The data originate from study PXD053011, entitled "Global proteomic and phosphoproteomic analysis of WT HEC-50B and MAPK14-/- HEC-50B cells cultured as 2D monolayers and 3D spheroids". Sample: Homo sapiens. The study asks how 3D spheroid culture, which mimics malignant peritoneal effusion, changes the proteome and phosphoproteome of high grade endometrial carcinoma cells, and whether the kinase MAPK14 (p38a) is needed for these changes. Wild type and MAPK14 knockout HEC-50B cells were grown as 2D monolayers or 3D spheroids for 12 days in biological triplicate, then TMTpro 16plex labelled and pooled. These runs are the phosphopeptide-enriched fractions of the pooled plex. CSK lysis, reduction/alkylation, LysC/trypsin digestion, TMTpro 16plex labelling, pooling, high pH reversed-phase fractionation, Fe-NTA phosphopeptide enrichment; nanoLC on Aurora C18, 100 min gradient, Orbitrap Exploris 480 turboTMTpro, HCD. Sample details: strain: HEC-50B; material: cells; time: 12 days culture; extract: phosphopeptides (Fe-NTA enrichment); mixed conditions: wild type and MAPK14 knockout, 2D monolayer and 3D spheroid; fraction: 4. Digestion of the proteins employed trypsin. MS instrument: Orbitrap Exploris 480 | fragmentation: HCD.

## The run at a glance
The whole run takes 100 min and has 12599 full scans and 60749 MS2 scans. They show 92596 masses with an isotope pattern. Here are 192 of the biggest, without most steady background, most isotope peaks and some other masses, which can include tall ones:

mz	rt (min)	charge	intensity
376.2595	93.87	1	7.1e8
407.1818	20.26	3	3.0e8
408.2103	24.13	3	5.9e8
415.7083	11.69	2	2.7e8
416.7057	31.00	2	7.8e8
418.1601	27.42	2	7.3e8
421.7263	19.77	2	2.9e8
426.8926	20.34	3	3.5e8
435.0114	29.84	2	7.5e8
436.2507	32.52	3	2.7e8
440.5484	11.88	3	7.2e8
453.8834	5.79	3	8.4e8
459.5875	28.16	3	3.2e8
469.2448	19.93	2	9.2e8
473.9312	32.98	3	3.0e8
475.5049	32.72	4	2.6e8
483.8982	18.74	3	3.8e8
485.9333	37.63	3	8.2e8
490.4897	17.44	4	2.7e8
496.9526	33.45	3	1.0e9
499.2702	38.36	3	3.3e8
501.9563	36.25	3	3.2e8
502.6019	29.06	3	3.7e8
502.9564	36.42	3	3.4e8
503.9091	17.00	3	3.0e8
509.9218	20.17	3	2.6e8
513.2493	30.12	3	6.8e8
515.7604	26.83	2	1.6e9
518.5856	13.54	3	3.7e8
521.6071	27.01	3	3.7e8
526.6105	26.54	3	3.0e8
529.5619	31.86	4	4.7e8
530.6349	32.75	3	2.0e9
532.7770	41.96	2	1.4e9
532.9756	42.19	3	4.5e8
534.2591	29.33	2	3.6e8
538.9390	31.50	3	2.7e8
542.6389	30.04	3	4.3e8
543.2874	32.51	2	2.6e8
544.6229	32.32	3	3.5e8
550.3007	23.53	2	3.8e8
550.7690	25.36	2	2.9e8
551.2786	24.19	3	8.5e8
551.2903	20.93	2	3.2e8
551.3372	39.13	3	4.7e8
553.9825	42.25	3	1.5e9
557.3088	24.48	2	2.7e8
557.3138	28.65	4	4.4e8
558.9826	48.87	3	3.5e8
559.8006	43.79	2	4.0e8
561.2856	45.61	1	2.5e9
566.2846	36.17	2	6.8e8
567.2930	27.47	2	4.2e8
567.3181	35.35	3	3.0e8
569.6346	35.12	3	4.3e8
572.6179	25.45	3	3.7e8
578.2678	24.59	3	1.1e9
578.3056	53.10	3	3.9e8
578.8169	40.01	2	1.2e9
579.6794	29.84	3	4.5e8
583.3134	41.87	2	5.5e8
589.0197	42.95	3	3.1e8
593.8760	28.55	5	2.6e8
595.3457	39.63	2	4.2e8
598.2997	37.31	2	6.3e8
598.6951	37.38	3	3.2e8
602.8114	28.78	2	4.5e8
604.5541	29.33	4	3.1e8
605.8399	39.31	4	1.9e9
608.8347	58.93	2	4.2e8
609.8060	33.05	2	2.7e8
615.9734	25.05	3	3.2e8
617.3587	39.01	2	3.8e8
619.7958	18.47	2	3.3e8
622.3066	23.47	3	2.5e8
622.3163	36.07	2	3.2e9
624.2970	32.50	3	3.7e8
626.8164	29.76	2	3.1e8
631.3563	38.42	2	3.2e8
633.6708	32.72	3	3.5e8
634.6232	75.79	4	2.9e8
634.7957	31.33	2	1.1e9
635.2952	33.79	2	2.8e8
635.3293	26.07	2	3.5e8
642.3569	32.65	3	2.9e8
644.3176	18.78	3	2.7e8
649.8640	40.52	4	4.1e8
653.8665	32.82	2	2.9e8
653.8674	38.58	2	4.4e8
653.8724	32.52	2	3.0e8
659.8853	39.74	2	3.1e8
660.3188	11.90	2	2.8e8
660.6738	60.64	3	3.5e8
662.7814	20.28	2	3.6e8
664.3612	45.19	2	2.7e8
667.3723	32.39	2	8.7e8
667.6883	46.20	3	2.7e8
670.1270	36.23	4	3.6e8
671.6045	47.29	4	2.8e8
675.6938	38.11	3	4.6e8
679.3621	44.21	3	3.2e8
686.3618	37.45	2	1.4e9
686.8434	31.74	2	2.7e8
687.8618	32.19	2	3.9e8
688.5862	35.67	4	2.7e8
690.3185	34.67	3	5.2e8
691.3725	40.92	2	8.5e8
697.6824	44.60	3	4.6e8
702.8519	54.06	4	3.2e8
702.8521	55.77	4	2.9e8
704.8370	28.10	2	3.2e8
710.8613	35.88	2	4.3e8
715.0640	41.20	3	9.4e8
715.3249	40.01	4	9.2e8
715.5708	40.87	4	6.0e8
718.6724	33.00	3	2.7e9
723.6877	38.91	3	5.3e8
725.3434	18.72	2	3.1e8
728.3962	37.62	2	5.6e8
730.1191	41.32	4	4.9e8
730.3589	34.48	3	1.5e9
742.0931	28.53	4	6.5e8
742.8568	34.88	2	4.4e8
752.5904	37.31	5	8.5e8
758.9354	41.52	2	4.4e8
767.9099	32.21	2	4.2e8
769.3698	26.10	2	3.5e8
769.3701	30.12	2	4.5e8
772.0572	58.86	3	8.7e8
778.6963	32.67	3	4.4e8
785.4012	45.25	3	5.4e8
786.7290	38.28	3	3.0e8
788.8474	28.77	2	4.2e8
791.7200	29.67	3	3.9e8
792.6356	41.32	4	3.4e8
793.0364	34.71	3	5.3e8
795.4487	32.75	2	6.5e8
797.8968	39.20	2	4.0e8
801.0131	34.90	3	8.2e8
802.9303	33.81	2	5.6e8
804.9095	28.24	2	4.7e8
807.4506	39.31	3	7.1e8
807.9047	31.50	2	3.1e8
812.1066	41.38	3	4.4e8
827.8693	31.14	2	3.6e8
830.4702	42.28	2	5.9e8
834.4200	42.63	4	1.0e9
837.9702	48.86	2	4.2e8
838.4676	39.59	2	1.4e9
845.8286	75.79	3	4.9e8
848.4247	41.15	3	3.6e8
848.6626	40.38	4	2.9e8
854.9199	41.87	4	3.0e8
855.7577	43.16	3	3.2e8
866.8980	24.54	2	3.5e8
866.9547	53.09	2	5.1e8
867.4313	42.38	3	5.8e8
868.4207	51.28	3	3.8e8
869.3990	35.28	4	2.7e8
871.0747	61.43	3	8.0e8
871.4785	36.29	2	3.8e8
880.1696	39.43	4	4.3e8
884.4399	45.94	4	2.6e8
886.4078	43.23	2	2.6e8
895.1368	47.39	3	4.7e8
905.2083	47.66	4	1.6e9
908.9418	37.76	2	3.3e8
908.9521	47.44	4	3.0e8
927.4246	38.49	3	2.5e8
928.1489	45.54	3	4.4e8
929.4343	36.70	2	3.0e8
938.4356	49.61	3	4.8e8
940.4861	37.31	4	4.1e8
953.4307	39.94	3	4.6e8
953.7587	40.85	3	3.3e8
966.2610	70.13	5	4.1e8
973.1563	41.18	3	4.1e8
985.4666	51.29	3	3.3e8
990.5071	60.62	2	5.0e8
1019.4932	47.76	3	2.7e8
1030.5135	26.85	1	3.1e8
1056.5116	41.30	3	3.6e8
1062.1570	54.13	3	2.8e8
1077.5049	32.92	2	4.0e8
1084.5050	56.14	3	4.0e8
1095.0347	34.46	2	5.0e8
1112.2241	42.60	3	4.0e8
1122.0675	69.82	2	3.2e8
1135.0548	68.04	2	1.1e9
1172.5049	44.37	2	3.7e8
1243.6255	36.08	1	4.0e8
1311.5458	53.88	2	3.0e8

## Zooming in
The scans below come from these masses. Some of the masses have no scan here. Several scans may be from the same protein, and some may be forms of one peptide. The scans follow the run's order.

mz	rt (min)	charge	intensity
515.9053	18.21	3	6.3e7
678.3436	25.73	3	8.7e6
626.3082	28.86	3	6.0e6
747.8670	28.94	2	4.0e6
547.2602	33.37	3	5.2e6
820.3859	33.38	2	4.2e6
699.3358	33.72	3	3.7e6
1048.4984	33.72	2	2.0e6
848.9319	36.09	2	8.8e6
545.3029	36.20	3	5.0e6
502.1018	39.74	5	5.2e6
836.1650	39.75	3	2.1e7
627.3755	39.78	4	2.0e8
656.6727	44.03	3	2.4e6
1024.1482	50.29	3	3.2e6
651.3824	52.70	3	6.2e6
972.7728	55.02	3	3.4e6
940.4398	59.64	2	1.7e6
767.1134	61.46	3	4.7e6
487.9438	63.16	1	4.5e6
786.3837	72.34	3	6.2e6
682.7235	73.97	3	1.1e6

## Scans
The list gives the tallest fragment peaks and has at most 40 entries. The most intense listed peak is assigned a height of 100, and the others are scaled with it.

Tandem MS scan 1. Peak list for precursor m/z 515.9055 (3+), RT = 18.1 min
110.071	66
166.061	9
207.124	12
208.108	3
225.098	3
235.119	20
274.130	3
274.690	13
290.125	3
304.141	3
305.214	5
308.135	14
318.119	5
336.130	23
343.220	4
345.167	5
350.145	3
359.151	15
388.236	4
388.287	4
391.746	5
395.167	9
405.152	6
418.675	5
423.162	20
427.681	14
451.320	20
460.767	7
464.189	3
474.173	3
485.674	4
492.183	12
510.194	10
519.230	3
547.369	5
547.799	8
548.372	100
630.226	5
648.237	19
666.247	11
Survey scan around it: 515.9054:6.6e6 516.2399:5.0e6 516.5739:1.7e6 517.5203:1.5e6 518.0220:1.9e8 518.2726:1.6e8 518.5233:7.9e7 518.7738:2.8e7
Candidates: unassigned

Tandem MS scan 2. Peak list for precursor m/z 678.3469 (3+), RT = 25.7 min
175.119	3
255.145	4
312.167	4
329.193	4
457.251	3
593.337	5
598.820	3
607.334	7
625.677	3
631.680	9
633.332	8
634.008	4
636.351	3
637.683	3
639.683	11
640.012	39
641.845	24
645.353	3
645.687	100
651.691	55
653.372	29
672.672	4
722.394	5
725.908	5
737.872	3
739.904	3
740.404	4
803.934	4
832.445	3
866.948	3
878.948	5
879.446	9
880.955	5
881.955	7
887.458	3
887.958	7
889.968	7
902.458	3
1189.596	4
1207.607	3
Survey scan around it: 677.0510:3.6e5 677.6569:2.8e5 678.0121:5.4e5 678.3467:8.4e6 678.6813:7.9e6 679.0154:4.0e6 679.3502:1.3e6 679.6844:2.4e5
Candidates:
1. [+304.2071]-RERPSGPES[+79.9663]PVQGPR 0.95
Source protein: Histone-lysine N-methyltransferase 2B (KMT2B, Q9UMN6)
Peak identities: 645.687 is prec-H3PO4+++ | 653.372 is y6 | 641.845 is b9-H3PO4++ | 607.334 is b8++ | 722.394 is y7-H3PO4 | 740.404 is b11-H3PO4++ iso1 | 1189.596 is y12-H3PO4 | 672.672 is prec-NH3+++ | 255.145 is y2-NH3 | 312.167 is y3-NH3 | 803.934 is b12-H3PO4++ | 329.193 is y3 | 832.445 is b13-H3PO4++ | 598.820 is b8-NH3++ | 457.251 is y4 | 737.872 is y14-H3PO4++ | 636.351 is y6-NH3 | 175.119 is y1 | 739.904 is b11-H3PO4++

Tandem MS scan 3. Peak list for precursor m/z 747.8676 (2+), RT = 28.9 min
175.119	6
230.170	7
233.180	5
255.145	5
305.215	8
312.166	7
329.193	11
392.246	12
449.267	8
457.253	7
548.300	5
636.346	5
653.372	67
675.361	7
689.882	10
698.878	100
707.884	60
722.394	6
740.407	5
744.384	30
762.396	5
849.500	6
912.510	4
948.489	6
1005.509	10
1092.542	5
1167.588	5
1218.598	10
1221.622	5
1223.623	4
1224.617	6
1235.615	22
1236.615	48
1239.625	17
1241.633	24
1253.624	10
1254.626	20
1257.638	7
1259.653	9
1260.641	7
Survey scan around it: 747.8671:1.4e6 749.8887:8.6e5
Relative to scan 2, this peptide measures about 538.30 Da lighter. Shared peaks include that scan's y1, y3, y4 and y6.
Candidates:
1. [+304.2071]-SGPES[+79.9663]PVQGPR 0.99
Source protein: Histone-lysine N-methyltransferase 2B (KMT2B, Q9UMN6)
Peak identities: 698.878 is prec-H3PO4++ | 653.372 is y6 | 744.384 is b5-H3PO4 | 392.246 is b1 | 329.193 is y3 | 1005.509 is y10-H3PO4 | 449.267 is b2 | 305.215 is intact tag | 675.361 is b4 | 457.253 is y4 | 312.166 is y3-NH3 | 948.489 is y9-H3PO4 | 722.394 is y7-H3PO4 | 175.119 is y1 | 255.145 is y2-NH3 | 636.346 is y6-NH3

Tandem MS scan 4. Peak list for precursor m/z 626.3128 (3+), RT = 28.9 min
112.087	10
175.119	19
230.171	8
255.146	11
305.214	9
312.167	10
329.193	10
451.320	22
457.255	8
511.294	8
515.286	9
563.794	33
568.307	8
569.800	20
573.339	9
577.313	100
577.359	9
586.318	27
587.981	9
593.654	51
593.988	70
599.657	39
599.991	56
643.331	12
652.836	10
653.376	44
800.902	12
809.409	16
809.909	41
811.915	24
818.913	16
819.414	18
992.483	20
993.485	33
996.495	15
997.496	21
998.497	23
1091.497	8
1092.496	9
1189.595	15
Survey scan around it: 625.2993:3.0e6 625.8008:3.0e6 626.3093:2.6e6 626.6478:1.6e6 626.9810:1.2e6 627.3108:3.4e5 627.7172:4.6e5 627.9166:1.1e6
Relative to scan 2, this peptide measures about 156.10 Da lighter. The peaks in common include that scan's y1, y3, y4 and y6.
Candidates:
1. [+304.2071]-ERPSGPES[+79.9663]PVQGPR 0.85
2. [+304.2071]-ERPS[+79.9663]GPESPVQGPR 0.05
These differ only in where the modification sits.
Source protein: Histone-lysine N-methyltransferase 2B (KMT2B, Q9UMN6)
Peak identities (first sequence): 593.988 is prec-H3PO4+++ iso1 | 593.654 is prec-H3PO4+++ | 653.376 is y6 | 563.794 is b8-H3PO4++ | 175.119 is y1 | 1189.595 is y12-H3PO4 | 255.146 is y2-NH3 | 112.087 is Imm-R-NH3 | 312.167 is y3-NH3 | 329.193 is y3 | 573.339 is b2-NH3 | 305.214 is intact tag | 457.255 is y4

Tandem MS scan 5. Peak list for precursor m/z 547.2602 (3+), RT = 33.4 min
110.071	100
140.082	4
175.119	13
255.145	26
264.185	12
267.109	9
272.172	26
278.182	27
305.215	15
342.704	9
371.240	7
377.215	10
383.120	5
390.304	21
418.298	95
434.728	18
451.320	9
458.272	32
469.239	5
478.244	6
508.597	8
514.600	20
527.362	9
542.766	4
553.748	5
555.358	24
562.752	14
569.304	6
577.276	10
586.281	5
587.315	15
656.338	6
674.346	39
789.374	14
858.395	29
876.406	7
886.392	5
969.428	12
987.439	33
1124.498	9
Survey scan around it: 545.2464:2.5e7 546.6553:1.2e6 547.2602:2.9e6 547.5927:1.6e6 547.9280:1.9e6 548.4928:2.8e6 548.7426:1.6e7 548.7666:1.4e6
Candidates:
1. [+304.2071]-LHES[+79.9663]DSESVPR 0.99
Source protein: Kinectin (KTN1, Q86UP2)
Peak identities: 110.071 is Imm-H | 418.298 is b1 | 674.346 is y6 | 987.439 is y9-H3PO4 | 458.272 is y4 | 858.395 is y8-H3PO4 | 278.182 is b2++ | 272.172 is y2 | 255.145 is y2-NH3 | 555.358 is b2 | 390.304 is a1 | 514.600 is prec-H3PO4+++ | 434.728 is b5-H3PO4++ | 305.215 is intact tag | 587.315 is y5 | 789.374 is y7 | 562.752 is y10-H3PO4++ | 175.119 is y1 | 377.215 is b4-H3PO4++ | 527.362 is a2 | 1124.498 is y10-H3PO4 | 267.109 is internal-HE | 342.704 is b3++ | 371.240 is y3 | 478.244 is b6-H3PO4++ | 569.304 is y5-H2O | 656.338 is y6-H2O | 586.281 is b8-H3PO4++ | 542.766 is b7-H3PO4++

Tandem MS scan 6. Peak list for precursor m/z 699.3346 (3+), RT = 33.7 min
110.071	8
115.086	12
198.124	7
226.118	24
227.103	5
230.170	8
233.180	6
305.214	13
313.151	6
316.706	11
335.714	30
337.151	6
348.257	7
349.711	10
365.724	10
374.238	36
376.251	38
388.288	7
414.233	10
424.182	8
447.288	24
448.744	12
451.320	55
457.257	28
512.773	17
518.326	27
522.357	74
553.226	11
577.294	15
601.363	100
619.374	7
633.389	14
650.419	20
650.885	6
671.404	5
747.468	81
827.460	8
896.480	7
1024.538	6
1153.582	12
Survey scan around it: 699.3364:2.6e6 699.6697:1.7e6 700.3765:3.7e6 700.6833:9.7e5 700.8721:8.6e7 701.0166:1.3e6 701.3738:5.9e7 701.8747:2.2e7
Candidates:
1. [+304.2071]-AAAT[+79.9663]PES[+79.9663]QEPQAK[+304.2071] 0.99
Source protein: MARCKS-related protein (MARCKSL1, P49006)
Peak identities: 601.363 is b4-H3PO4 | 747.468 is y4 | 522.357 is y2 | 451.320 is y1 | 376.251 is b1 | 374.238 is y4++ | 518.326 is b3 | 447.288 is b2 | 226.118 is internal-PQ | 650.419 is y3 | 633.389 is y3-NH3 | 305.214 is intact tag | 365.724 is y4-NH3++ | 827.460 is b6-H3PO4 | 198.124 is internal-PQ-CO | 348.257 is a1 | 227.103 is internal-PE

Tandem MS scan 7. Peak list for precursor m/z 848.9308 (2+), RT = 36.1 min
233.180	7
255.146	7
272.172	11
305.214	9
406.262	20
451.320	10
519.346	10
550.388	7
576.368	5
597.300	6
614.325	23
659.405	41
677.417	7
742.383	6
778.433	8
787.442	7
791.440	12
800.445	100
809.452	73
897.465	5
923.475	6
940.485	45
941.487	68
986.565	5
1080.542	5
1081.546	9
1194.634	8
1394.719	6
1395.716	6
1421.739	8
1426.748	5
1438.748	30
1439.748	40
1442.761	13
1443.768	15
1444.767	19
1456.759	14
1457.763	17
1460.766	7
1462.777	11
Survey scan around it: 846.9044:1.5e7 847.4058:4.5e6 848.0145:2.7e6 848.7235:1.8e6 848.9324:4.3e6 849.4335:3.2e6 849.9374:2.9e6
Candidates:
1. [+304.2071]-TLGT[+79.9663]PTQPGSTPR 0.95
Source protein: Nucleoporin NUP35 (NUP35, Q8NFH5)
Peak identities: 940.485 is y9 | 659.405 is b4-H3PO4 | 614.325 is y6 | 406.262 is b1 | 272.172 is y2 | 519.346 is b2 | 305.214 is intact tag | 255.146 is y2-NH3 | 597.300 is y6-NH3 | 742.383 is y7 | 576.368 is b3 | 1080.542 is y11-H3PO4

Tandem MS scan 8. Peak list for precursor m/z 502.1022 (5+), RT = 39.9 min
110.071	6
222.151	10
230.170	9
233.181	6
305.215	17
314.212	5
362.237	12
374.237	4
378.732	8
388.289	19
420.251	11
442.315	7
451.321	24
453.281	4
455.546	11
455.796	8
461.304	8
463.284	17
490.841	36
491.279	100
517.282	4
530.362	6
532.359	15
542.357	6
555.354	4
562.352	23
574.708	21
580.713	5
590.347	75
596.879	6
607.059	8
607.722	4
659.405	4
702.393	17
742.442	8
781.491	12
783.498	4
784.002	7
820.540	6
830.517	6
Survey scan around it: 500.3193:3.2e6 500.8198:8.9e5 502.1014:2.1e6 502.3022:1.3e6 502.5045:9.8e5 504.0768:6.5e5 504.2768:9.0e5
Candidates:
1. [+304.2071]-GEVPPK[+304.2071]ET[+79.9663]PK[+304.2071]K[+304.2071] 0.99
Source protein: MARCKS-related protein (MARCKSL1, P49006)
Peak identities: 491.279 is b2 | 590.347 is b3 | 490.841 is y3++ | 451.321 is y1 | 562.352 is a3 | 305.215 is intact tag | 463.284 is a2 | 532.359 is y4-H3PO4++ | 362.237 is b1 | 442.315 is y2++ | 530.362 is internal-PK[+304.2071] | 596.879 is y5-H3PO4++ | 659.405 is internal-PK[+304.2071]E

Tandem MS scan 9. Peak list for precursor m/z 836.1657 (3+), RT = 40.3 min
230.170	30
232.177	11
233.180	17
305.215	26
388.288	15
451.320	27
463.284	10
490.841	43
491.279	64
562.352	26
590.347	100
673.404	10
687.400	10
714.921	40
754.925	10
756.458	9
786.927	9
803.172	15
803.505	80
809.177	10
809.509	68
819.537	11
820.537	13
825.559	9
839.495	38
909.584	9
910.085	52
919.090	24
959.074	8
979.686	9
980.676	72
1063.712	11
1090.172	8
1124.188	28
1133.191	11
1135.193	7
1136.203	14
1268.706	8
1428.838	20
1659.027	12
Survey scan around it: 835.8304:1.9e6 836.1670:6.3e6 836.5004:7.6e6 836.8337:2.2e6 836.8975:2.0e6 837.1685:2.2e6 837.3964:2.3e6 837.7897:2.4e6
The same neutral mass as scan 8, in a different charge state and at about the same time. Shared peaks include that scan's b2, b3, y1 and y3++.
Candidates:
1. [+304.2071]-GEVPPK[+304.2071]ET[+79.9663]PK[+304.2071]K[+304.2071] 0.99
Source protein: MARCKS-related protein (MARCKSL1, P49006)
Peak identities: 590.347 is b3 | 803.505 is prec-H3PO4+++ | 980.676 is y3 | 491.279 is b2 | 910.085 is y8-H3PO4++ | 490.841 is y3++ | 714.921 is b8-H3PO4++ | 451.320 is y1 | 562.352 is a3 | 305.215 is intact tag | 1428.838 is b8-H3PO4 | 1063.712 is y4-H3PO4 | 673.404 is b7++ | 687.400 is b4 | 463.284 is a2 | 756.458 is internal-PPK[+304.2071]E | 959.074 is y8++

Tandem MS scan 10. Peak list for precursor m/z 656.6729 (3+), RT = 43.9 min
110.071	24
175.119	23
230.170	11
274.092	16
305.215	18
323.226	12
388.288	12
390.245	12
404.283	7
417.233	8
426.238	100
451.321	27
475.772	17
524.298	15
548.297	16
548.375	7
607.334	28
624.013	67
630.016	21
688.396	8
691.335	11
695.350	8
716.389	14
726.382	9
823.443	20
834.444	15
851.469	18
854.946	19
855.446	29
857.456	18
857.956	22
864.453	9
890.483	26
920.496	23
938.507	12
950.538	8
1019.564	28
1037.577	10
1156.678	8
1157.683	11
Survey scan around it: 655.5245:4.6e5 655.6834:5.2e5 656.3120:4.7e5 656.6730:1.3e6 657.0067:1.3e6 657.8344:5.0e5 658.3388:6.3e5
Candidates:
1. [+304.2071]-FRQDVPPS[+79.9663]PSQVAR 0.80
2. [+304.2071]-FRQDVPPSPS[+79.9663]QVAR 0.10
These differ only in where the modification sits.
Source protein: Partitioning defective 3 homolog (PARD3, Q8TEW0)
Peak identities (first sequence): 426.238 is b4++ | 624.013 is prec-H3PO4+++ | 607.334 is b8-H3PO4++ | 1019.564 is y10-H3PO4 | 175.119 is y1 | 920.496 is y9-H3PO4 | 823.443 is y8-H3PO4 | 851.469 is b4 | 305.215 is intact tag | 475.772 is b5++ | 834.444 is b4-NH3 | 524.298 is b6++ | 726.382 is y7-H3PO4 | 417.233 is b4-H2O++ | 950.538 is b5

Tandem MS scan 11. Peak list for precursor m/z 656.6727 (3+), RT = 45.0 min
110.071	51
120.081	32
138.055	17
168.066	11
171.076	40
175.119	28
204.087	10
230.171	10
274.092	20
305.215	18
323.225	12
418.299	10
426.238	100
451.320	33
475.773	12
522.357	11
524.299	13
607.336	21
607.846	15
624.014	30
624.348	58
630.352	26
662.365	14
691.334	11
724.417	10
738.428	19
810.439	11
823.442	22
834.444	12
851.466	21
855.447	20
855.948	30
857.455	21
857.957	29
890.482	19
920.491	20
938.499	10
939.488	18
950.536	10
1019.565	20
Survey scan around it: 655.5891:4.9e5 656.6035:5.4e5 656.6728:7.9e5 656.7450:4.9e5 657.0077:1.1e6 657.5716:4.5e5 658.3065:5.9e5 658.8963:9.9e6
Candidates:
1. [+304.2071]-FRQDVPPS[+79.9663]PSQVAR 0.75
2. [+304.2071]-FRQDVPPSPS[+79.9663]QVAR 0.05
These differ only in where the modification sits.
Source protein: Partitioning defective 3 homolog (PARD3, Q8TEW0), if the peptide is right
Peak identities (first sequence): 426.238 is b4++ | 624.348 is prec-H3PO4+++ iso1 | 120.081 is Imm-F | 624.014 is prec-H3PO4+++ | 175.119 is y1 | 823.442 is y8-H3PO4 | 607.336 is b8-H3PO4++ | 851.466 is b4 | 1019.565 is y10-H3PO4 | 920.491 is y9-H3PO4 | 305.215 is intact tag | 524.299 is b6++ | 475.773 is b5++ | 834.444 is b4-NH3 | 950.536 is b5

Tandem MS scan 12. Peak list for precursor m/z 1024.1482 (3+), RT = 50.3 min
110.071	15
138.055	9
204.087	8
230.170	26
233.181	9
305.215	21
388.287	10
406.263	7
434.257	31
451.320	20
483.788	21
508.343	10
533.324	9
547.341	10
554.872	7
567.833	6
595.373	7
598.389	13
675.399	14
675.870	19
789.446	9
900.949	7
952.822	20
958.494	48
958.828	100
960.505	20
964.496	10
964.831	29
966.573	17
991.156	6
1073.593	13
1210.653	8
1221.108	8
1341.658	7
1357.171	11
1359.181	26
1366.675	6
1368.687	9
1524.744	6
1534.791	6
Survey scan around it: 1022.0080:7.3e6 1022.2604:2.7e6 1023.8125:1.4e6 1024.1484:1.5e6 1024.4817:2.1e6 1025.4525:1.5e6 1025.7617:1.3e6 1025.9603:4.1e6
Candidates:
1. [+304.2071]-EIQNGNLHES[+79.9663]DSES[+79.9663]VPRDFK[+304.2071] selected as M+1 0.80
2. [+304.2071]-EIQNGNLHES[+79.9663]DS[+79.9663]ESVPRDFK[+304.2071] selected as M+1 0.10
3. [+304.2071]-EIQNGNLHESDS[+79.9663]ES[+79.9663]VPRDFK[+304.2071] selected as M+1 0.05
These differ only in where the modification sits.
Source protein: Kinectin (KTN1, Q86UP2)
Peak identities (first sequence): 434.257 is b1 | 305.215 is intact tag | 483.788 is y5++ | 960.505 is b6 | 451.320 is y1 | 675.870 is y9-H3PO4++ | 966.573 is y5 | 110.071 is Imm-H | 675.399 is b3 | 1073.593 is b7 | 598.389 is y2 | 547.341 is b2 | 533.324 is y6++ | 789.446 is b4 | 1210.653 is b8 | 406.263 is a1 | 567.833 is y7-H3PO4++ | 991.156 is prec-H3PO4+++

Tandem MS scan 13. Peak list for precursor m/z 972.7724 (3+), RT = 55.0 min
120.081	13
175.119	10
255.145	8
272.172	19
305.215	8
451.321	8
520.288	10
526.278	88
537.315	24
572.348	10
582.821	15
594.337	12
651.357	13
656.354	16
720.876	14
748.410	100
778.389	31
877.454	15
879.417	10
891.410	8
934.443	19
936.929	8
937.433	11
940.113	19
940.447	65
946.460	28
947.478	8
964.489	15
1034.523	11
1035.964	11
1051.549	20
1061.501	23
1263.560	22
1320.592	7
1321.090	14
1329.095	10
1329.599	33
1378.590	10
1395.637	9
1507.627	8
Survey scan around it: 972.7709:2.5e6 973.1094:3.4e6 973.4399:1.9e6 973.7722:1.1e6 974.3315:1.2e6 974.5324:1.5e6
Candidates:
1. [+304.2071]-QRPSYDIFEDSDDS[+79.9663]EPGGPPAPR 0.99
Source protein: Histone-lysine N-methyltransferase 2B (KMT2B, Q9UMN6)
Peak identities: 748.410 is y8 | 526.278 is b6++ | 778.389 is b10++ | 537.315 is y5 | 1061.501 is y11-H3PO4 | 1263.560 is y13-H3PO4 | 1051.549 is b6 | 272.172 is y2 | 940.113 is prec-H3PO4+++ | 656.354 is b8++ | 582.821 is b7++ | 877.454 is y9 | 720.876 is b9++ | 651.357 is y7 | 120.081 is Imm-F | 594.337 is y6 | 937.433 is b13++ iso1 | 1034.523 is b6-NH3 | 1035.964 is b15-H3PO4++ | 879.417 is b12++ | 520.288 is y5-NH3 | 175.119 is y1 | 572.348 is b2-NH3 | 1378.590 is y14-H3PO4 | 305.215 is intact tag | 936.929 is b13++ | 1507.627 is y15-H3PO4 | 255.145 is y2-NH3

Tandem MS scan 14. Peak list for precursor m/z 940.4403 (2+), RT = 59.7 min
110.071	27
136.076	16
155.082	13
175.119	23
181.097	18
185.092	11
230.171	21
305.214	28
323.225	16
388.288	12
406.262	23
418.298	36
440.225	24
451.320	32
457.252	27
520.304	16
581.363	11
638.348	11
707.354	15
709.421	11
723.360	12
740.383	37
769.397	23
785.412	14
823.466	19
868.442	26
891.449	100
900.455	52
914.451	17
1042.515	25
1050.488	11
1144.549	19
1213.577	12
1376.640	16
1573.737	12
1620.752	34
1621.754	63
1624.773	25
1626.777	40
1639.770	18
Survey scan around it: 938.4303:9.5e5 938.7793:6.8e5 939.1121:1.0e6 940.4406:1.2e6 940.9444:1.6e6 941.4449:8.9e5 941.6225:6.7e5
Candidates:
1. [+304.2071]-TYS[+79.9663]FEQPWPNAR 0.99
Source protein: Partitioning defective 3 homolog (PARD3, Q8TEW0)
Peak identities: 891.449 is prec-H3PO4++ | 740.383 is y6 | 305.214 is intact tag | 457.252 is y4 | 868.442 is y7 | 1042.515 is b6-H3PO4 | 440.225 is y4-NH3 | 175.119 is y1 | 406.262 is b1 | 1144.549 is y9 | 914.451 is b5-H3PO4 | 1376.640 is y11-H3PO4 | 136.076 is Imm-Y | 785.412 is b4-H3PO4 | 1213.577 is y10-H3PO4 | 723.360 is y6-NH3 | 638.348 is b3-H3PO4

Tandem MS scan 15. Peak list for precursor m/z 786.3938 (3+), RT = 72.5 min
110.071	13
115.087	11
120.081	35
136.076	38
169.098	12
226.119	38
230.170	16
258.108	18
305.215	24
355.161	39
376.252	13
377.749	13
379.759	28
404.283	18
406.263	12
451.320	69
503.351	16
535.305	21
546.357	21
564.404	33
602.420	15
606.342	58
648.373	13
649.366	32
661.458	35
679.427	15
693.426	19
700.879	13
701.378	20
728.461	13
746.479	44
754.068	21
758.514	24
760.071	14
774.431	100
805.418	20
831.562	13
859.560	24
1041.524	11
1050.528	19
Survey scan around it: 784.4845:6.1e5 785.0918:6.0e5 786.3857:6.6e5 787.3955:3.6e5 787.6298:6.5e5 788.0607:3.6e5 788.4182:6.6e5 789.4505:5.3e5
Candidates:
1. [+304.2071]-C[+57.0215]ALSS[+79.9663]PS[+79.9663]LAFTPPIK[+304.2071] 0.55
2. [+304.2071]-C[+57.0215]ALS[+79.9663]SPS[+79.9663]LAFTPPIK[+304.2071] 0.20
3. [+304.2071]-C[+57.0215]ALS[+79.9663]S[+79.9663]PSLAFTPPIK[+304.2071] 0.05
These differ only in where the modification sits.
Source protein: Nucleoporin NUP35 (NUP35, Q8NFH5)
Peak identities (first sequence): 451.320 is y1 | 120.081 is Imm-F | 661.458 is y3 | 564.404 is y2 | 649.366 is b3 | 379.759 is y4++ | 859.560 is y5 | 758.514 is y4 | 305.215 is intact tag | 805.418 is b5-H3PO4

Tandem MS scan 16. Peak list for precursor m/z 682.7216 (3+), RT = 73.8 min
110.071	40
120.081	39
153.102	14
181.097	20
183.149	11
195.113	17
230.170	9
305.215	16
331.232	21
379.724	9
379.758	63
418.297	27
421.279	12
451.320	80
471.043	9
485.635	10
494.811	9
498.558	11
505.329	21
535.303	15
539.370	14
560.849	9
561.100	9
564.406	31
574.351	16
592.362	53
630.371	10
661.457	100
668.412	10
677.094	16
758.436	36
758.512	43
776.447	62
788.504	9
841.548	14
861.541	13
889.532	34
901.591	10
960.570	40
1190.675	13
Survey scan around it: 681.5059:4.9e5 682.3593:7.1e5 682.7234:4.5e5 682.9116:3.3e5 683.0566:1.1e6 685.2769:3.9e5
Candidates:
1. [+304.2071]-LSSPSLAFT[+79.9663]PPIK[+304.2071] 0.99
Source protein: Nucleoporin NUP35 (NUP35, Q8NFH5)
Peak identities: 661.457 is y3 | 451.320 is y1 | 379.758 is y4++ | 776.447 is b5 | 592.362 is b3 | 758.512 is y4 | 960.570 is b7 | 120.081 is Imm-F | 758.436 is b5-H2O | 889.532 is b6 | 564.406 is y2 | 418.297 is b1 | 331.232 is y3++ | 505.329 is b2 | 195.113 is internal-PP | 305.215 is intact tag | 574.351 is b3-H2O | 841.548 is y5-H3PO4 | 861.541 is a6 | 1190.675 is b9-H3PO4 | 421.279 is y5-H3PO4++ | 494.811 is y6-H3PO4++

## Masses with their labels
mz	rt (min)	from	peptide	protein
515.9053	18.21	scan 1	no label	-
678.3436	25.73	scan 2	[+304.2071]-RERPSGPES[+79.9663]PVQGPR	KMT2B
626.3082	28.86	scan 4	[+304.2071]-ERPSGPES[+79.9663]PVQGPR (site uncertain)	KMT2B
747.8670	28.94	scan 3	[+304.2071]-SGPES[+79.9663]PVQGPR	KMT2B
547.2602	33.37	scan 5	[+304.2071]-LHES[+79.9663]DSESVPR	KTN1
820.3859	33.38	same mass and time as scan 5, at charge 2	[+304.2071]-LHES[+79.9663]DSESVPR	KTN1
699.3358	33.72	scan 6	[+304.2071]-AAAT[+79.9663]PES[+79.9663]QEPQAK[+304.2071]	MARCKSL1
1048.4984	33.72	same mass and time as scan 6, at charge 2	[+304.2071]-AAAT[+79.9663]PES[+79.9663]QEPQAK[+304.2071]	MARCKSL1
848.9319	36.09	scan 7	[+304.2071]-TLGT[+79.9663]PTQPGSTPR	NUP35
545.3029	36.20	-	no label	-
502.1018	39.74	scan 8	[+304.2071]-GEVPPK[+304.2071]ET[+79.9663]PK[+304.2071]K[+304.2071]	MARCKSL1
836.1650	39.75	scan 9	[+304.2071]-GEVPPK[+304.2071]ET[+79.9663]PK[+304.2071]K[+304.2071]	MARCKSL1
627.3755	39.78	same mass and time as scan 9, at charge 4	[+304.2071]-GEVPPK[+304.2071]ET[+79.9663]PK[+304.2071]K[+304.2071]	MARCKSL1
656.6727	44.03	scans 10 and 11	[+304.2071]-FRQDVPPS[+79.9663]PSQVAR (site uncertain)	PARD3
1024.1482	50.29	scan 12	[+304.2071]-EIQNGNLHES[+79.9663]DSES[+79.9663]VPRDFK[+304.2071] selected as M+1 (site uncertain)	KTN1
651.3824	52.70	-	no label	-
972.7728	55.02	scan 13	[+304.2071]-QRPSYDIFEDSDDS[+79.9663]EPGGPPAPR	KMT2B
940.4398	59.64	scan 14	[+304.2071]-TYS[+79.9663]FEQPWPNAR	PARD3
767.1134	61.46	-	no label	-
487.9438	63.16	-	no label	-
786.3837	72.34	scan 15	[+304.2071]-C[+57.0215]ALSS[+79.9663]PS[+79.9663]LAFTPPIK[+304.2071] (site uncertain)	NUP35
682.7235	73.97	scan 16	[+304.2071]-LSSPSLAFT[+79.9663]PPIK[+304.2071]	NUP35

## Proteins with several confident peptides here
- Scans 2, 3, 4 and 13: 4 peptides of Histone-lysine N-methyltransferase 2B (KMT2B, Q9UMN6). These scans cover residues 853-867 and 1082-1104 of its 2715 residues.
- Scans 5 and 12: 2 peptides of Kinectin (KTN1, Q86UP2). These scans cover residues 66-85 of its 1357 residues.
- Scans 6, 8 and 9: 2 peptides of MARCKS-related protein (MARCKSL1, P49006). These scans cover residues 78-88 and 145-157 of its 195 residues.
- Scans 7, 15 and 16: 3 peptides of Nucleoporin NUP35 (NUP35, Q8NFH5). These scans cover residues 255-282 of its 326 residues.
- Scans 10 and 14: 2 peptides of Partitioning defective 3 homolog (PARD3, Q8TEW0). These scans cover residues 1176-1187 and 1328-1341 of its 1356 residues. Scan 11 may belong here too.